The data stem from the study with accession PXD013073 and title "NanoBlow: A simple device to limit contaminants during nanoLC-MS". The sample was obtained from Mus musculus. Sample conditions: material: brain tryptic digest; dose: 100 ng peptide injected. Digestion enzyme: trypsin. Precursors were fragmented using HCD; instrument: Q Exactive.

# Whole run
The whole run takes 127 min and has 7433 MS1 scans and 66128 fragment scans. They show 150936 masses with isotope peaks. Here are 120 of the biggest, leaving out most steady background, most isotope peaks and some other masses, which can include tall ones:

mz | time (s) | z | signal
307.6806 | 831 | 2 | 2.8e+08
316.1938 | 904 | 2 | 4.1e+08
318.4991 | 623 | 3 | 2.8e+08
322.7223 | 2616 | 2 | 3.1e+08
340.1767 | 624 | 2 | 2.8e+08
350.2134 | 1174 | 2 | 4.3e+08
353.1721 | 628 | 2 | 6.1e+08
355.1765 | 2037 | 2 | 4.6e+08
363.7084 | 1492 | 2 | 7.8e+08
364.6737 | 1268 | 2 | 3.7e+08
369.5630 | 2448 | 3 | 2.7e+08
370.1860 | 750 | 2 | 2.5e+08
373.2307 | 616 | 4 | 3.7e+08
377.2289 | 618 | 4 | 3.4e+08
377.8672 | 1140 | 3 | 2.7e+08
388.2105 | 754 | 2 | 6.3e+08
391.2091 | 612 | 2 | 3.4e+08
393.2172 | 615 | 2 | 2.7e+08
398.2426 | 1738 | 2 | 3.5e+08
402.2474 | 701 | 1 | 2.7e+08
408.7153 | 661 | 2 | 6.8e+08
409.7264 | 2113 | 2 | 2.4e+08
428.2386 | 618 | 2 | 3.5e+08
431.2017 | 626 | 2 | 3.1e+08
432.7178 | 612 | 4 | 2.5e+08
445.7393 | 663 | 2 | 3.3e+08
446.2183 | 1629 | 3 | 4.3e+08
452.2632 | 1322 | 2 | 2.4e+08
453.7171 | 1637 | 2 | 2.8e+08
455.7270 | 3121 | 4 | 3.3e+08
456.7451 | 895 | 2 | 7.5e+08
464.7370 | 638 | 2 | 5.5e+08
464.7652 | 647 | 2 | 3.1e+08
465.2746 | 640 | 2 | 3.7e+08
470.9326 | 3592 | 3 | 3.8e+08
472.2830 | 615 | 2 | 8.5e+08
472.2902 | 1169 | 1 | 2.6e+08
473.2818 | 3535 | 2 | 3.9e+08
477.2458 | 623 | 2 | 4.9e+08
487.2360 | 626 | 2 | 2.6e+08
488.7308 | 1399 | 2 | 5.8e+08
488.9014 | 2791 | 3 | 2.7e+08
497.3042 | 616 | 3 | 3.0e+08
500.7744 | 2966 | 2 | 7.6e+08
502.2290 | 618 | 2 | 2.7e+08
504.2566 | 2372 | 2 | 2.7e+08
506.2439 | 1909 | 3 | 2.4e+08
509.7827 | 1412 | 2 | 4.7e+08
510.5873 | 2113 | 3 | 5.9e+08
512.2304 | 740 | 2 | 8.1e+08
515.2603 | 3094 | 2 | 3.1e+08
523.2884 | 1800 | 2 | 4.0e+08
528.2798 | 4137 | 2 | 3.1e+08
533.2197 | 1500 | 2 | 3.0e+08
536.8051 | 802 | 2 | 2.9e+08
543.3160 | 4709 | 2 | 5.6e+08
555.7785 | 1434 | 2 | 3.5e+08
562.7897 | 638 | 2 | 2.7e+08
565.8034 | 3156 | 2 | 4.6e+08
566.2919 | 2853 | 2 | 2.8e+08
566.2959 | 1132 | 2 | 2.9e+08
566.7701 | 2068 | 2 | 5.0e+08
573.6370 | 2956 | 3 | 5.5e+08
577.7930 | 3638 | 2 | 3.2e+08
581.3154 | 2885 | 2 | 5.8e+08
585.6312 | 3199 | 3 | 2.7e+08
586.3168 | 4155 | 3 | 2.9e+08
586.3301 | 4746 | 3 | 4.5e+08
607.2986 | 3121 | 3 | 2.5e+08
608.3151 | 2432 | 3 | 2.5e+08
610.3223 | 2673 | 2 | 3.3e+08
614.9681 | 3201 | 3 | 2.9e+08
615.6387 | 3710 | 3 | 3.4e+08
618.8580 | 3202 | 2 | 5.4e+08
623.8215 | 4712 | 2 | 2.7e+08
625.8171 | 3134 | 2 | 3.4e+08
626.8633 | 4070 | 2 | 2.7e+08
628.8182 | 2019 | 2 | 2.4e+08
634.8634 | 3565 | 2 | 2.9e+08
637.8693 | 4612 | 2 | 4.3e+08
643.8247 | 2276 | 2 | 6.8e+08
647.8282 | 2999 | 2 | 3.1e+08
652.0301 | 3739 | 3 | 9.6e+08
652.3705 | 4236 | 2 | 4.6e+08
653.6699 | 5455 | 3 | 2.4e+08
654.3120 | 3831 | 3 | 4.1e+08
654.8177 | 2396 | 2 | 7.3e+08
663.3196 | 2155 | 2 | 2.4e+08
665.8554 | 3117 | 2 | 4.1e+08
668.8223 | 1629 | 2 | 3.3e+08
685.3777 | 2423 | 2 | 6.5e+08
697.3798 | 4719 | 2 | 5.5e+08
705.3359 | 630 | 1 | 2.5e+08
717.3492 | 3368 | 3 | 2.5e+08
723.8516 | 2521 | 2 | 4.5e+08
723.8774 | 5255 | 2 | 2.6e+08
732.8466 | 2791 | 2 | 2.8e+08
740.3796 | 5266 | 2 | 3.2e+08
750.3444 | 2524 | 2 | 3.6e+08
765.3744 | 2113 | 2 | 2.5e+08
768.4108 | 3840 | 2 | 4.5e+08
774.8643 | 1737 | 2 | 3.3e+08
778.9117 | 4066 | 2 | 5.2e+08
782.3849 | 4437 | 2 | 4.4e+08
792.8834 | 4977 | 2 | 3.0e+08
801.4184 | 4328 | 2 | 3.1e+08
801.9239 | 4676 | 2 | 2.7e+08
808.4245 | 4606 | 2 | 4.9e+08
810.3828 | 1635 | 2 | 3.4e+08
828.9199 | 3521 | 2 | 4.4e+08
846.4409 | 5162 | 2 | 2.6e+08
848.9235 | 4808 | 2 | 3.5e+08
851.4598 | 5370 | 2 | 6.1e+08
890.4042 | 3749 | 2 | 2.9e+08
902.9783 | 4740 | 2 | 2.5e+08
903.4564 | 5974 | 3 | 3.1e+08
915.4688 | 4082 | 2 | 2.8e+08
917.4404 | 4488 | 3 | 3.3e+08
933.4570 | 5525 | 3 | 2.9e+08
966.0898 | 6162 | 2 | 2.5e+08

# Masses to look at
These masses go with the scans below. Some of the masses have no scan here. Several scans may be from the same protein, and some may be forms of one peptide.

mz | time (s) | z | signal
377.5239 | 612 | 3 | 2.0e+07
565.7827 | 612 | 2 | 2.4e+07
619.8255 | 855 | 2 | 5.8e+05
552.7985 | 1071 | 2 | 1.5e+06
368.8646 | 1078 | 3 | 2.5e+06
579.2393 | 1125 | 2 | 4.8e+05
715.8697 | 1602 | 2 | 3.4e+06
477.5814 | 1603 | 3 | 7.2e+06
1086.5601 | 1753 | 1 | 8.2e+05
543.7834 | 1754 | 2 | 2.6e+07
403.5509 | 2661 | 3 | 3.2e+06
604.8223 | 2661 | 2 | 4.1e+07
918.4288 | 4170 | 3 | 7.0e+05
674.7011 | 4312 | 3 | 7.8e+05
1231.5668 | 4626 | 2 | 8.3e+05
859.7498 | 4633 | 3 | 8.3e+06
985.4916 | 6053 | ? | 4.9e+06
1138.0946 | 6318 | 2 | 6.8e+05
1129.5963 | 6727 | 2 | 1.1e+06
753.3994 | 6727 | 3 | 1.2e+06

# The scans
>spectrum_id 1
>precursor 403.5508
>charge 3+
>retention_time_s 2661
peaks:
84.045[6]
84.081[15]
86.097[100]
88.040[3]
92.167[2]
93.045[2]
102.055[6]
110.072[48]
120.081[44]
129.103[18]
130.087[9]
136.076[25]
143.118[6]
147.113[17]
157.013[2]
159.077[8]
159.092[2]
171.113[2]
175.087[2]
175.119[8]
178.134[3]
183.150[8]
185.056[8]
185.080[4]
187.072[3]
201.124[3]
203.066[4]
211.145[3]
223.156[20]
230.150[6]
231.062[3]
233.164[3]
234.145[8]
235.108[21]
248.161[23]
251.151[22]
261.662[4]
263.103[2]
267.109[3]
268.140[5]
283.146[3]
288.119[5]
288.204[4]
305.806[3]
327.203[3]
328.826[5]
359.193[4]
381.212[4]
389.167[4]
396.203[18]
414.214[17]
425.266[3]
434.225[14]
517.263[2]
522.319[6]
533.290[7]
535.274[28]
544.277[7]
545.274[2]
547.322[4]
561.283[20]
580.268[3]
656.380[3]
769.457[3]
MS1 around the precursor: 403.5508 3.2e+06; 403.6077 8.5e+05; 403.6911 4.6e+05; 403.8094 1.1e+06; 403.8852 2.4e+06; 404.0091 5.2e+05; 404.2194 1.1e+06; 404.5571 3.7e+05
Shortlist:
1) HIYFITGETK: 99%
From: Heat shock protein HSP 90-alpha (Hsp90aa1, P07901)
Marked peaks:
| m/z | ion |
|---|---|
| 84.045 | immonium E-H2O |
| 84.081 | immonium K-NH3 |
| 86.097 | immonium L/I |
| 102.055 | immonium E |
| 110.072 | immonium H |
| 120.081 | immonium F |
| 129.103 | y1-H2O |
| 130.087 | y1-NH3 |
| 136.076 | immonium Y |
| 147.113 | y1 |
| 159.077 | internal TG |
| 187.072 | internal GE |
| 223.156 | a2 |
| 230.150 | y2-H2O |
| 248.161 | y2 |
| 251.151 | b2 |
| 268.140 | y5^2 |
| 288.119 | internal TGE |
| 359.193 | y3-H2O |
| 389.167 | internal TGET |
| 396.203 | b3-H2O |
| 414.214 | b3 |
| 434.225 | y4 |
| 517.263 | y5-H2O |
| 533.290 | a4 |
| 535.274 | y5 |
| 561.283 | b4 |

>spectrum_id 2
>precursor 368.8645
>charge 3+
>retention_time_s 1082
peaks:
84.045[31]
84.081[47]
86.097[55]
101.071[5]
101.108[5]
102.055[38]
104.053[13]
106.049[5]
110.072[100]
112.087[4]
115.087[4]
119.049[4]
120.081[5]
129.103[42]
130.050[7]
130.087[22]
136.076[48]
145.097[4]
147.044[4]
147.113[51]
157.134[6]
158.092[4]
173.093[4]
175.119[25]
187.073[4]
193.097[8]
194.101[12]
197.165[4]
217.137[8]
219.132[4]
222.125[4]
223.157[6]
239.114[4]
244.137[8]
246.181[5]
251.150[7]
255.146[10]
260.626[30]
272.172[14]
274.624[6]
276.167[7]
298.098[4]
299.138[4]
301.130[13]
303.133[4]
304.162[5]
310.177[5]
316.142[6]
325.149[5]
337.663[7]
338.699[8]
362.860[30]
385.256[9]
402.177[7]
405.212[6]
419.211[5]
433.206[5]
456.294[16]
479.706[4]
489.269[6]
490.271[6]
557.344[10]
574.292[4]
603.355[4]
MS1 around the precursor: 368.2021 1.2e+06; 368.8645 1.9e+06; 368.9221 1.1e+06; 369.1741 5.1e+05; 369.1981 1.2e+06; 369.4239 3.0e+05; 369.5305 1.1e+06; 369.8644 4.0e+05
Shortlist:
1) HLC(+57.02)HTALPR: 99%
From: Actin-binding protein WASF1 (Wasf1, Q8R5H6)
Marked peaks:
| m/z | ion |
|---|---|
| 86.097 | immonium L/I |
| 110.072 | immonium H |
| 112.087 | immonium R-NH3 |
| 158.092 | y1-NH3 |
| 175.119 | y1 |
| 223.157 | a2 |
| 251.150 | b2 |
| 255.146 | y2-NH3 |
| 272.172 | y2 |
| 274.624 | b4^2 |
| 316.142 | b5-H2O^2 |
| 325.149 | b5^2 |
| 338.699 | y6-H2O^2 |
| 362.860 | precursor-H2O^3 |
| 385.256 | y3 |
| 456.294 | y4 |
| 557.344 | y5 |

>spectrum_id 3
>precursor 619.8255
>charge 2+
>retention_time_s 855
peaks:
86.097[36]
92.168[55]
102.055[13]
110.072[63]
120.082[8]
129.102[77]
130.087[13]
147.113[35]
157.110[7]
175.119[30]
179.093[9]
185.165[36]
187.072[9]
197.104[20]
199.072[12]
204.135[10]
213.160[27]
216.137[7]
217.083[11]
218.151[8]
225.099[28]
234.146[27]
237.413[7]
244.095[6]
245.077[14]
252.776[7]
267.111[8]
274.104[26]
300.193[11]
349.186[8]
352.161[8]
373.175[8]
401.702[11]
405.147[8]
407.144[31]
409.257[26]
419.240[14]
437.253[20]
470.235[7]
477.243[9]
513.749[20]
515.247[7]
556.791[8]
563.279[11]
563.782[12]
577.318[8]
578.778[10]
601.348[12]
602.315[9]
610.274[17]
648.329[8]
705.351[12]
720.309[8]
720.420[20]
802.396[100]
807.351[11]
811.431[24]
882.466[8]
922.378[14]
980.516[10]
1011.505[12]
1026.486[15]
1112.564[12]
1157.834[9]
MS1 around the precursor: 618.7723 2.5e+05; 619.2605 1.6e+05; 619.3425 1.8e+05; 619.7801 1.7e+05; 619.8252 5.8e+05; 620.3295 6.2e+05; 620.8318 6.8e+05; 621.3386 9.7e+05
Shortlist:
1) IVSHPGPTSESK: 99%
From: Protein piccolo (Pclo, Q9QYX7)
Marked peaks:
| m/z | ion |
|---|---|
| 86.097 | immonium L/I |
| 102.055 | immonium E |
| 110.072 | immonium H |
| 129.102 | y1-H2O |
| 130.087 | y1-NH3 |
| 147.113 | y1 |
| 185.165 | a2 |
| 197.104 | internal SH-CO |
| 199.072 | internal SE-H2O |
| 213.160 | b2 |
| 216.137 | y2-H2O |
| 217.083 | internal SE |
| 225.099 | internal SH |
| 234.146 | y2 |
| 300.193 | b3 |
| 401.702 | y8^2 |
| 409.257 | a4 |
| 419.240 | b4-H2O |
| 437.253 | b4 |
| 470.235 | y9^2 |
| 513.749 | y10^2 |
| 563.279 | y11^2 |
| 563.782 | y11^2 isotope |
| 648.329 | y6 |
| 705.351 | y7 |
| 802.396 | y8 |
| 1026.486 | y10 |

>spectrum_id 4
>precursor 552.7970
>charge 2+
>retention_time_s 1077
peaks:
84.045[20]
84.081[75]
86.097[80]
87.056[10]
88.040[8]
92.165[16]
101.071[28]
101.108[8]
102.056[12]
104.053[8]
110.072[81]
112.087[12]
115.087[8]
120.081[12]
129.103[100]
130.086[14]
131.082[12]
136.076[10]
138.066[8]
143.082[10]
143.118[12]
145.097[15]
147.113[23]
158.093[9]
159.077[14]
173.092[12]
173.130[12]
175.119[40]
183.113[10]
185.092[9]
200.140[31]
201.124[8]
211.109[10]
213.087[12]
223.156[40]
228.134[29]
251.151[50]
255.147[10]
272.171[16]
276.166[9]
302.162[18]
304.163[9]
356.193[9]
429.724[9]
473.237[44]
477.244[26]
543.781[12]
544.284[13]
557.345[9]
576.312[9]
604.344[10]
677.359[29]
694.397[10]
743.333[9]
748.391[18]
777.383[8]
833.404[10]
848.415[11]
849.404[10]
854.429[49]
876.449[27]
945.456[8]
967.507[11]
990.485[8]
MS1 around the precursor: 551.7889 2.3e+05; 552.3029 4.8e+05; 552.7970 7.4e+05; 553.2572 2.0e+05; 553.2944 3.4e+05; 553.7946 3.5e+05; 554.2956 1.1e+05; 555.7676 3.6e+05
The same neutral mass as scan 2, at another charge and at about the same time. Recurring here: scan 2's b2, y1, y2 and y5.
Shortlist:
1) HLC(+57.02)HTALPR: 99%
From: Actin-binding protein WASF1 (Wasf1, Q8R5H6)
Marked peaks:
| m/z | ion |
|---|---|
| 86.097 | immonium L/I |
| 110.072 | immonium H |
| 112.087 | immonium R-NH3 |
| 158.093 | y1-NH3 |
| 175.119 | y1 |
| 223.156 | a2 |
| 251.151 | b2 |
| 255.147 | y2-NH3 |
| 272.171 | y2 |
| 543.781 | precursor-H2O^2 |
| 544.284 | precursor-NH3^2 |
| 557.345 | y5 |
| 694.397 | y6 |
| 833.404 | b7 |
| 854.429 | y7 |
| 967.507 | y8 |

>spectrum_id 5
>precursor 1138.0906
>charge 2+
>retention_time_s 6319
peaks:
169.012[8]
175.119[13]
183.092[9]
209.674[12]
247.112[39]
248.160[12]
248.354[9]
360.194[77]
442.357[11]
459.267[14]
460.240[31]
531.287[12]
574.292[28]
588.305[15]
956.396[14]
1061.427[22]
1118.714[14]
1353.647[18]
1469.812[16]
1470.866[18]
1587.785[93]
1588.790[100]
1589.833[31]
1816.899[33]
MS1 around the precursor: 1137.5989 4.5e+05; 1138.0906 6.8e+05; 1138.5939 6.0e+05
Shortlist:
1) M(+15.99)VLVDLPGVIN(+0.98)TVTSGMAPDTK: 70%
From: Dynamin-like GTPase OPA1, mitochondrial (Opa1, P58281), if the peptide is right
Marked peaks:
| m/z | ion |
|---|---|
| 247.112 | b2 |
| 248.160 | y2 |
| 360.194 | b3 |
| 459.267 | b4 |
| 460.240 | y4 |
| 574.292 | b5 |
| 1469.812 | b14 |
| 1588.790 | y16 |
| 1816.899 | y18 |

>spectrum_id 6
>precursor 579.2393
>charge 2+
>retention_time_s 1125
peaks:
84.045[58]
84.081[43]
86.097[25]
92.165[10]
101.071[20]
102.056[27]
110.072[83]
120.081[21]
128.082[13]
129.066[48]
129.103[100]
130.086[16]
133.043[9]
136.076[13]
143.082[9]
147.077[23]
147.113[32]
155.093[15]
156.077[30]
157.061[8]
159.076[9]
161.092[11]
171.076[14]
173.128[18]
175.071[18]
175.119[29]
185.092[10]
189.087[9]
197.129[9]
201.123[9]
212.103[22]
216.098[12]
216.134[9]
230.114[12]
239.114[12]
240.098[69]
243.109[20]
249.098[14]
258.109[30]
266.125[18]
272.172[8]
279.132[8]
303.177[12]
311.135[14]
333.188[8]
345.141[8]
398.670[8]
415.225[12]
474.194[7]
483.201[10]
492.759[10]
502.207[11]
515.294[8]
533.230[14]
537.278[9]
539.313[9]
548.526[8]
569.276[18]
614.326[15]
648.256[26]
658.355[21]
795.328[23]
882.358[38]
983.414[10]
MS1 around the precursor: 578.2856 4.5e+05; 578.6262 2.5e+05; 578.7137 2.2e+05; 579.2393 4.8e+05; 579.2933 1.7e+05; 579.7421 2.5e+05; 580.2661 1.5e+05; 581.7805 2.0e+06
Shortlist:
1) SSTSFDDDAGR: 99%
From: Protein piccolo (Pclo, Q9QYX7)
Marked peaks:
| m/z | ion |
|---|---|
| 120.081 | immonium F |
| 147.077 | a2 |
| 157.061 | b2-H2O |
| 175.071 | b2 |
| 175.119 | y1 |
| 258.109 | b3-H2O |
| 303.177 | y3 |
| 345.141 | b4-H2O |
| 483.201 | y9-H2O^2 |
| 533.230 | y5 |
| 648.256 | y6 |
| 795.328 | y7 |
| 882.358 | y8 |
| 983.414 | y9 |

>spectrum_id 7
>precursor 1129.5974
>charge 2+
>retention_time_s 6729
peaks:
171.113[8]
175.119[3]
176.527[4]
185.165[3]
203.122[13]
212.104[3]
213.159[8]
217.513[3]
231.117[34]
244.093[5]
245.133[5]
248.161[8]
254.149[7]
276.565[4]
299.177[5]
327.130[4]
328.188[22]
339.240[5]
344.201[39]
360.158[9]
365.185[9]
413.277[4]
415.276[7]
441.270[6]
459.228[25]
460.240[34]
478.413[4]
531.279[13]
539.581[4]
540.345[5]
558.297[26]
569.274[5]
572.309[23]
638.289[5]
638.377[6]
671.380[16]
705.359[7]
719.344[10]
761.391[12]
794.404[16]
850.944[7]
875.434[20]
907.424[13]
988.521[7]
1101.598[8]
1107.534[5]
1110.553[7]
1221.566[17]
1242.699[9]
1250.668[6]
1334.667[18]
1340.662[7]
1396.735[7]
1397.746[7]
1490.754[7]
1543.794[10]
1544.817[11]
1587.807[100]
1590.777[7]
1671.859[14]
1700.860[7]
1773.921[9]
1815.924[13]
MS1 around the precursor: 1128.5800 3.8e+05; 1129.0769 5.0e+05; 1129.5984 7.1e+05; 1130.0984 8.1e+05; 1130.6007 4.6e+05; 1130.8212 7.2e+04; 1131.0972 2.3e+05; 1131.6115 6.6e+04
Shortlist:
1) MVLVDLPGVINTVTSGMAPDTK: 99%
From: Dynamin-like GTPase OPA1, mitochondrial (Opa1, P58281)
Marked peaks:
| m/z | ion |
|---|---|
| 185.165 | internal VL-CO |
| 203.122 | a2 |
| 213.159 | internal VL |
| 231.117 | b2 |
| 248.161 | y2 |
| 254.149 | internal PGV |
| 328.188 | internal LVD |
| 344.201 | b3 |
| 441.270 | internal LVDL |
| 460.240 | y4 |
| 531.279 | y5 |
| 558.297 | b5 |
| 671.380 | b6 |
| 719.344 | y7 |
| 794.404 | y16^2 |
| 850.944 | y17^2 |
| 907.424 | y9 |
| 1107.534 | y11 |
| 1221.566 | y12 |
| 1334.667 | y13 |
| 1490.754 | y15 |
| 1587.807 | y16 |
| 1815.924 | y18 |

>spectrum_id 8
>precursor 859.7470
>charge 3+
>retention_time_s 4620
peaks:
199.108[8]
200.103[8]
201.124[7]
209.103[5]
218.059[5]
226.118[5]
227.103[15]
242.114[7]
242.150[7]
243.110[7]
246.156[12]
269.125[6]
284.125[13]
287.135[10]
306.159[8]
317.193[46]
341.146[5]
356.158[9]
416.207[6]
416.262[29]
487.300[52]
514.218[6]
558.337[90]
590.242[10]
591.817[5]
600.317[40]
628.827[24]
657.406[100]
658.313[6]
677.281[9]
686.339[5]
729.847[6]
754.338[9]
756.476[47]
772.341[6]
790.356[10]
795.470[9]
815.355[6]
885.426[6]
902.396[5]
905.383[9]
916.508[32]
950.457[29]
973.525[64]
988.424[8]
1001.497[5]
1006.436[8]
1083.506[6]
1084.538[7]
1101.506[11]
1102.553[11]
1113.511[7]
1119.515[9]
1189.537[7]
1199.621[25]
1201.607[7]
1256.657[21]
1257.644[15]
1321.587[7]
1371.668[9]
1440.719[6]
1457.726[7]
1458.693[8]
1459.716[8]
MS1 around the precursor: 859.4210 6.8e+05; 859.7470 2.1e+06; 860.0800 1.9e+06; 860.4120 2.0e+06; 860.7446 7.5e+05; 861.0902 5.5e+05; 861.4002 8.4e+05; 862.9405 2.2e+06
Shortlist:
1) GAASSTDSLDTLSN(+0.98)GPEGC(+57.02)VVAAVAAR: 98%
From: Neurofilament heavy polypeptide (Nefh, P19246)
Marked peaks:
| m/z | ion |
|---|---|
| 199.108 | internal PE-CO |
| 200.103 | b3 |
| 201.124 | internal SL |
| 218.059 | internal GC(+57.02) |
| 227.103 | internal PE |
| 242.150 | internal VAA |
| 246.156 | y2 |
| 269.125 | b4-H2O |
| 284.125 | internal GPE |
| 287.135 | b4 |
| 317.193 | y3 |
| 341.146 | internal GPEG |
| 356.158 | b5-H2O |
| 416.262 | y4 |
| 487.300 | y5 |
| 558.337 | y6 |
| 590.242 | b7 |
| 600.317 | y12^2 |
| 628.827 | y13^2 |
| 657.406 | y7 |
| 677.281 | b8 |
| 686.339 | y14^2 |
| 729.847 | y15^2 |
| 756.476 | y8 |
| 772.341 | b9-H2O |
| 790.356 | b9 |
| 885.426 | y18-H2O^2 |
| 905.383 | b10 |
| 916.508 | y9 |
| 973.525 | y10 |
| 988.424 | b11-H2O |
| 1006.436 | b11 |
| 1101.506 | b12-H2O |
| 1102.553 | y11 |
| 1119.515 | b12 |
| 1199.621 | y12 |
| 1256.657 | y13 |
| 1321.587 | b14 |
| 1371.668 | y14 |
| 1458.693 | y15 |

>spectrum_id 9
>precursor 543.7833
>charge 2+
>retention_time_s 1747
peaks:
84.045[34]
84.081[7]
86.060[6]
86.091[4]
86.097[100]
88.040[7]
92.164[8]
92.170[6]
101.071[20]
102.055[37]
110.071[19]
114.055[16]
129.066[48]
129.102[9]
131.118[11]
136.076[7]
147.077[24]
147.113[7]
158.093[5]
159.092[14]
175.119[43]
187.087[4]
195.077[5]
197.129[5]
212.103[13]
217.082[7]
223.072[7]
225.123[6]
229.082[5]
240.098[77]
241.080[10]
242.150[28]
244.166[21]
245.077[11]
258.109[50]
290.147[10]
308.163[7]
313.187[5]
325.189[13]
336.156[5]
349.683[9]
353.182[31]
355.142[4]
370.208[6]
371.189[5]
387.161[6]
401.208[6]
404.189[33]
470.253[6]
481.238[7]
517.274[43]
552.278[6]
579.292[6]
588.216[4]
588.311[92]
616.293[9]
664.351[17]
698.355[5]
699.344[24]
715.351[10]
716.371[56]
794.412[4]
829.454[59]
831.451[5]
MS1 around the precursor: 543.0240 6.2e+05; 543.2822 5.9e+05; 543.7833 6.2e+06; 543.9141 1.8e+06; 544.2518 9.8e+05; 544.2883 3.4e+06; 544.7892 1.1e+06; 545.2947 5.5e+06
Shortlist:
1) EQLQALNDR: 99%
From: Neurofilament heavy polypeptide (Nefh, P19246)
Marked peaks:
| m/z | ion |
|---|---|
| 84.045 | immonium E-H2O |
| 86.097 | immonium L/I |
| 88.040 | immonium D |
| 101.071 | immonium Q |
| 102.055 | a1 |
| 158.093 | y1-NH3 |
| 175.119 | y1 |
| 240.098 | b2-H2O |
| 241.080 | b2-NH3 |
| 242.150 | internal QL |
| 258.109 | b2 |
| 290.147 | y2 |
| 313.187 | internal LQA |
| 349.683 | y6-H2O^2 |
| 353.182 | b3-H2O |
| 370.208 | internal QLQ |
| 371.189 | b3 |
| 387.161 | y3-NH3 |
| 404.189 | y3 |
| 470.253 | y8-H2O^2 |
| 481.238 | b4-H2O |
| 517.274 | y4 |
| 552.278 | b5-H2O |
| 588.311 | y5 |
| 698.355 | y6-H2O |
| 699.344 | y6-NH3 |
| 716.371 | y6 |
| 829.454 | y7 |

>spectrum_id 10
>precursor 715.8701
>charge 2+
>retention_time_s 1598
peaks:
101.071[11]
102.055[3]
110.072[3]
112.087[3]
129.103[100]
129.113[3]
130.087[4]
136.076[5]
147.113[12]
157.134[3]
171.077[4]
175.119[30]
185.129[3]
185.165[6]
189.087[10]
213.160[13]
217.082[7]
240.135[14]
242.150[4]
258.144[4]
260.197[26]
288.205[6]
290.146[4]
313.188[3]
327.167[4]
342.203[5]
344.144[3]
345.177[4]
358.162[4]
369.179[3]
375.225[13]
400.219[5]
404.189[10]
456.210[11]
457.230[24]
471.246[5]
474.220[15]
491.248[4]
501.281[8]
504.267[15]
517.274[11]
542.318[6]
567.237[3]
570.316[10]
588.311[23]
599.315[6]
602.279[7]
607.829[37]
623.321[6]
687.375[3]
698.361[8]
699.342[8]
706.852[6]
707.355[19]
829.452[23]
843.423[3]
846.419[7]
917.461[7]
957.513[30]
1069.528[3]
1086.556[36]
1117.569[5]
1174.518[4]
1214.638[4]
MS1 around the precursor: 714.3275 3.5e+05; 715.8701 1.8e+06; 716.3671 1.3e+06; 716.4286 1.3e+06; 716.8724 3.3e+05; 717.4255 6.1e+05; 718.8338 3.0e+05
Against scan 9, the neutral mass is about 344.17 Da heavier. Shared peaks include scan 9's y1, y2, y3, y4, y5 and y7. Moved by the same mass: scan 9's b2 to 602.279 (b5 here).
Shortlist:
1) SEKEQLQALNDR: 99%
From: Neurofilament heavy polypeptide (Nefh, P19246)
Marked peaks:
| m/z | ion |
|---|---|
| 101.071 | immonium Q |
| 102.055 | immonium E |
| 112.087 | immonium R-NH3 |
| 129.113 | immonium R |
| 157.134 | internal AL-CO |
| 175.119 | y1 |
| 185.129 | internal AL |
| 189.087 | a2 |
| 217.082 | b2 |
| 240.135 | internal EK-H2O |
| 242.150 | internal QL |
| 258.144 | internal EK |
| 290.146 | y2 |
| 313.188 | internal LQA |
| 327.167 | b3-H2O |
| 345.177 | b3 |
| 404.189 | y3 |
| 456.210 | b4-H2O |
| 474.220 | b4 |
| 517.274 | y4 |
| 588.311 | y5 |
| 599.315 | y10-NH3^2 |
| 602.279 | b5 |
| 607.829 | y10^2 |
| 698.361 | y6-H2O |
| 699.342 | y6-NH3 |
| 707.355 | precursor-NH3^2 |
| 829.452 | y7 |
| 843.423 | b7 |
| 957.513 | y8 |
| 1069.528 | y9-NH3 |
| 1086.556 | y9 |

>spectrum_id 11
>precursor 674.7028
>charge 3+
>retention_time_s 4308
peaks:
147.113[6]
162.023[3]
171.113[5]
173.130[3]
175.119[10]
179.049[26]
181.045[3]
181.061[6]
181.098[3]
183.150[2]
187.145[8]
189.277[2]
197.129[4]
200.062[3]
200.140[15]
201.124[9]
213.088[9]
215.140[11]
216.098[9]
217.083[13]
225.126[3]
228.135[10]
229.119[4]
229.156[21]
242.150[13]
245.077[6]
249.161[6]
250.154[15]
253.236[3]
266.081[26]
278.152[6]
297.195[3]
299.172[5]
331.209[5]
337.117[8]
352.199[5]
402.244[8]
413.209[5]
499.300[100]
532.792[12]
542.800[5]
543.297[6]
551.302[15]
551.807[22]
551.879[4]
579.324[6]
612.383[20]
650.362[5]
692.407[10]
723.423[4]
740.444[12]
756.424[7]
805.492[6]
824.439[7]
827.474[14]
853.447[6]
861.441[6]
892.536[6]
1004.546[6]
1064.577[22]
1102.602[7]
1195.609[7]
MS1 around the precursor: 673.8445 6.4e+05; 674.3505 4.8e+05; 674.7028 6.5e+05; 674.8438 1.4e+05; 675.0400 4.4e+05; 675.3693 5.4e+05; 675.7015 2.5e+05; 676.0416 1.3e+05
Shortlist:
1) IQTLHVLSGDMSQLPAGVR: 99%
From: Phosphoenolpyruvate carboxykinase [GTP], mitochondrial (Pck2, Q8BH04)
Marked peaks:
| m/z | ion |
|---|---|
| 173.130 | internal LS-CO |
| 175.119 | y1 |
| 187.145 | internal TL-CO |
| 197.129 | internal TL-H2O |
| 201.124 | internal LS |
| 215.140 | internal TL |
| 216.098 | internal SQ |
| 225.126 | b2-NH3 |
| 228.135 | internal AGV |
| 242.150 | b2 |
| 250.154 | y5^2 |
| 331.209 | y3 |
| 352.199 | internal TLH |
| 402.244 | y4 |
| 499.300 | y5 |
| 532.792 | b10^2 |
| 612.383 | y6 |
| 692.407 | b6 |
| 723.423 | y7-NH3 |
| 740.444 | y7 |
| 805.492 | b7 |
| 827.474 | y8 |
| 892.536 | b8 |
| 1064.577 | b10 |
| 1195.609 | b11 |

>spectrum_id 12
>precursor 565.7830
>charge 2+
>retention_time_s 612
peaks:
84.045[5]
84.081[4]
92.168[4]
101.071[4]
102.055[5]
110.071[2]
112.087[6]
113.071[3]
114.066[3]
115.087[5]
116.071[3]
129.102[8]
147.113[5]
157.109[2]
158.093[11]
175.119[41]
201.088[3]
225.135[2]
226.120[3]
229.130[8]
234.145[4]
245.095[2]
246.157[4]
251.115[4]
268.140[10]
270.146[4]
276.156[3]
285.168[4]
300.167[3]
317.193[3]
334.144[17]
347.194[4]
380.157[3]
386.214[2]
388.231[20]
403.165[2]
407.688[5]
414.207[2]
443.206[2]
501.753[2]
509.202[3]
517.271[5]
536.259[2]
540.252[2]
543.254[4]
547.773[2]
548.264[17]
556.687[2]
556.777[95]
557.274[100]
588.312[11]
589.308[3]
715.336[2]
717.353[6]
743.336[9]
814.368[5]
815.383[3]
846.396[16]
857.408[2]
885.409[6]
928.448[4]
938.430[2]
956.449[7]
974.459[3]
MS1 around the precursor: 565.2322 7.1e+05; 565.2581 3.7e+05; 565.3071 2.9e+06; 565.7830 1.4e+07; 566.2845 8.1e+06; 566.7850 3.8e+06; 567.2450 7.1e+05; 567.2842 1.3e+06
Shortlist:
1) QREEAEAAAR: 99%
From: Neurofilament heavy polypeptide (Nefh, P19246)
Marked peaks:
| m/z | ion |
|---|---|
| 84.045 | immonium E-H2O |
| 101.071 | a1 |
| 102.055 | immonium E |
| 112.087 | immonium R-NH3 |
| 157.109 | y1-H2O |
| 158.093 | y1-NH3 |
| 175.119 | y1 |
| 201.088 | internal EA |
| 229.130 | y2-NH3 |
| 246.157 | y2 |
| 268.140 | b2-NH3 |
| 285.168 | b2 |
| 300.167 | y3-NH3 |
| 317.193 | y3 |
| 386.214 | a3 |
| 388.231 | y4 |
| 407.688 | b7^2 |
| 414.207 | b3 |
| 443.206 | b8^2 |
| 501.753 | y9^2 |
| 517.271 | y5 |
| 543.254 | b4 |
| 556.777 | precursor-H2O^2 |
| 557.274 | precursor-NH3^2 |
| 588.312 | y6 |
| 715.336 | a6 |
| 717.353 | y7 |
| 743.336 | b6 |
| 814.368 | b7 |
| 846.396 | y8 |
| 857.408 | a8 |
| 885.409 | b8 |
| 928.448 | a9 |
| 938.430 | b9-H2O |
| 956.449 | b9 |

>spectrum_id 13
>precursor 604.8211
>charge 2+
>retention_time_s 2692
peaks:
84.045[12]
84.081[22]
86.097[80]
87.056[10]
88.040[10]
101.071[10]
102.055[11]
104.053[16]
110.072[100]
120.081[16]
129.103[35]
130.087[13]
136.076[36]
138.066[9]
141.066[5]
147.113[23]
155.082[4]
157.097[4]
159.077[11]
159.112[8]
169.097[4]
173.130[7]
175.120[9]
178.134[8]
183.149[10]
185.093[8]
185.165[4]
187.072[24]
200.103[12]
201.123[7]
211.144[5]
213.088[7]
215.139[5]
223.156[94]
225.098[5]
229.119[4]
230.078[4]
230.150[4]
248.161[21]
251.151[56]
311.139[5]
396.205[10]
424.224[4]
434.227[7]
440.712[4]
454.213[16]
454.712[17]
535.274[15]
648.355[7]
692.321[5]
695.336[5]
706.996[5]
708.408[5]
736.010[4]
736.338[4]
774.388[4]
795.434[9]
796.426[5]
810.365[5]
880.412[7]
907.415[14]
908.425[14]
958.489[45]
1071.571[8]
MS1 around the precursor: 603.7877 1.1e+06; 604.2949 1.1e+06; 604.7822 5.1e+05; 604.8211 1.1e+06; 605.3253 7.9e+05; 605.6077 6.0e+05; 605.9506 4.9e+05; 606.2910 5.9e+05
Same neutral mass as scan 1, at another charge. Shared peaks include scan 1's b2, y1, y2, y4 and y5.
Shortlist:
1) HIYFITGETK: 99%
From: Heat shock protein HSP 90-alpha (Hsp90aa1, P07901)
Marked peaks:
| m/z | ion |
|---|---|
| 84.045 | immonium E-H2O |
| 84.081 | immonium K-NH3 |
| 86.097 | immonium L/I |
| 102.055 | immonium E |
| 110.072 | immonium H |
| 120.081 | immonium F |
| 129.103 | y1-H2O |
| 130.087 | y1-NH3 |
| 136.076 | immonium Y |
| 141.066 | internal TG-H2O |
| 147.113 | y1 |
| 159.077 | internal TG |
| 187.072 | internal GE |
| 215.139 | internal IT |
| 223.156 | a2 |
| 230.150 | y2-H2O |
| 248.161 | y2 |
| 251.151 | b2 |
| 311.139 | internal YF |
| 396.205 | b3-H2O |
| 424.224 | internal IYF |
| 434.227 | y4 |
| 535.274 | y5 |
| 648.355 | y6 |
| 795.434 | y7 |
| 958.489 | y8 |
| 1071.571 | y9 |

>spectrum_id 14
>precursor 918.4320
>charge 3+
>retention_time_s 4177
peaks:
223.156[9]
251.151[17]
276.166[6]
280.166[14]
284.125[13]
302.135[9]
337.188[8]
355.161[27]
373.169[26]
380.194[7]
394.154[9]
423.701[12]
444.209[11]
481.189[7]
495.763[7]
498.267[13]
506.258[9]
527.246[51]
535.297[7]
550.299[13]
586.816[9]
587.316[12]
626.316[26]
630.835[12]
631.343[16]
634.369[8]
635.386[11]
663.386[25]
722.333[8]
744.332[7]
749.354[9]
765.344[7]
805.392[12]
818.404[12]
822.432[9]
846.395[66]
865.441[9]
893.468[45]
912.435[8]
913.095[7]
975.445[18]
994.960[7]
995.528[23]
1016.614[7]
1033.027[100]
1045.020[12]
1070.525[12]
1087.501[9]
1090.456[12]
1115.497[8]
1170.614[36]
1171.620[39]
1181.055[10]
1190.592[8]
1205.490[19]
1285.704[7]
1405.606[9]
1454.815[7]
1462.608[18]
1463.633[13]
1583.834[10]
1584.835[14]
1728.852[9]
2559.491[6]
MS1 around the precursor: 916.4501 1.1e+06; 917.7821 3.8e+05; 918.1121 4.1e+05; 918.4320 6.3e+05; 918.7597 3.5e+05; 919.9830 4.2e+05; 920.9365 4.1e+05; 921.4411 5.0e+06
Shortlist:
1) C(+39.99)LHSVGQPLTGHGDPVGQWPC(+57.02)NPEK: 40%
From: Phosphoenolpyruvate carboxykinase [GTP], mitochondrial (Pck2, Q8BH04), if the peptide is right
Marked peaks:
| m/z | ion |
|---|---|
| 394.154 | b3 |
| 481.189 | b4 |
| 744.332 | y6 |
| 765.344 | b7 |
| 912.435 | b18^2 |
| 994.960 | y18^2 |
| 1087.501 | y20^2 |
| 1115.497 | y9 |

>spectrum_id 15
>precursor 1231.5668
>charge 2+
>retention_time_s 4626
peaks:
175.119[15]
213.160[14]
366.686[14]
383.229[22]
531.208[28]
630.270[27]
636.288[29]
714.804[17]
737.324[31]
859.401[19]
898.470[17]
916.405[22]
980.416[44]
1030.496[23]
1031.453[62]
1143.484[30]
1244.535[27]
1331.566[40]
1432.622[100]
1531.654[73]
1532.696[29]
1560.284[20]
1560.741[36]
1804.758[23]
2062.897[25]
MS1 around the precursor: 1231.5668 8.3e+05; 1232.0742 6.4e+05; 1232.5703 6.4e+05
Shortlist:
1) LVTSPC(+57.02)C(+57.02)IVTSTYGWTANM(+15.99)ER: 99%
From: Heat shock protein HSP 90-alpha (Hsp90aa1, P07901)
Marked peaks:
| m/z | ion |
|---|---|
| 175.119 | y1 |
| 213.160 | b2 |
| 383.229 | b4-H2O |
| 531.208 | internal PC(+57.02)C(+57.02)I |
| 630.270 | internal PC(+57.02)C(+57.02)IV |
| 636.288 | y5 |
| 737.324 | y6 |
| 859.401 | y7-CH4SO |
| 980.416 | y8 |
| 1030.496 | b9 |
| 1031.453 | y17^2 |
| 1143.484 | y9 |
| 1244.535 | y10 |
| 1331.566 | y11 |
| 1432.622 | y12 |
| 1531.654 | y13 |

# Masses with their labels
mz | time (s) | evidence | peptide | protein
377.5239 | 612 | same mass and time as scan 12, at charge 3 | QREEAEAAAR | Nefh
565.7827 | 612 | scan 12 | QREEAEAAAR | Nefh
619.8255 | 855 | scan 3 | IVSHPGPTSESK | Pclo
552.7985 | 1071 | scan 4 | HLC(+57.02)HTALPR | Wasf1
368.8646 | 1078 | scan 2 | HLC(+57.02)HTALPR | Wasf1
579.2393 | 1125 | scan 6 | SSTSFDDDAGR | Pclo
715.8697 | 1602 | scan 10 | SEKEQLQALNDR | Nefh
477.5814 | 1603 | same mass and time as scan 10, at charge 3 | SEKEQLQALNDR | Nefh
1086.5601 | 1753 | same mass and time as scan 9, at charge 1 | EQLQALNDR | Nefh
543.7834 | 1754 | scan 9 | EQLQALNDR | Nefh
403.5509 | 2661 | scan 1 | HIYFITGETK | Hsp90aa1
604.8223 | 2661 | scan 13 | HIYFITGETK | Hsp90aa1
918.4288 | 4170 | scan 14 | C(+39.99)LHSVGQPLTGHGDPVGQWPC(+57.02)NPEK (only a guess) | Pck2, if the peptide is right
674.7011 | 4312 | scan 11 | IQTLHVLSGDMSQLPAGVR | Pck2
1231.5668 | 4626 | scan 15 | LVTSPC(+57.02)C(+57.02)IVTSTYGWTANM(+15.99)ER | Hsp90aa1
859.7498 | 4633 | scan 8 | GAASSTDSLDTLSN(+0.98)GPEGC(+57.02)VVAAVAAR | Nefh
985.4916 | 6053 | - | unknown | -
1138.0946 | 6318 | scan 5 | M(+15.99)VLVDLPGVIN(+0.98)TVTSGMAPDTK (uncertain) | Opa1, if the peptide is right
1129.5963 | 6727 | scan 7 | MVLVDLPGVINTVTSGMAPDTK | Opa1
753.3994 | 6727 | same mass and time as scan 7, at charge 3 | MVLVDLPGVINTVTSGMAPDTK | Opa1

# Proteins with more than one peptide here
- Scans 1, 13 and 15: 2 peptides of Heat shock protein HSP 90-alpha (Hsp90aa1, P07901). These scans cover residues 491-500 and 593-613 of its 733 residues.
- Scans 3 and 6: 2 peptides of Protein piccolo (Pclo, Q9QYX7). These scans cover residues 773-784 and 1550-1560 of its 5068 residues.
- Scans 8, 9, 10 and 12: 4 peptides of Neurofilament heavy polypeptide (Nefh, P19246). These scans cover residues 67-105 and 189-198 of its 1090 residues.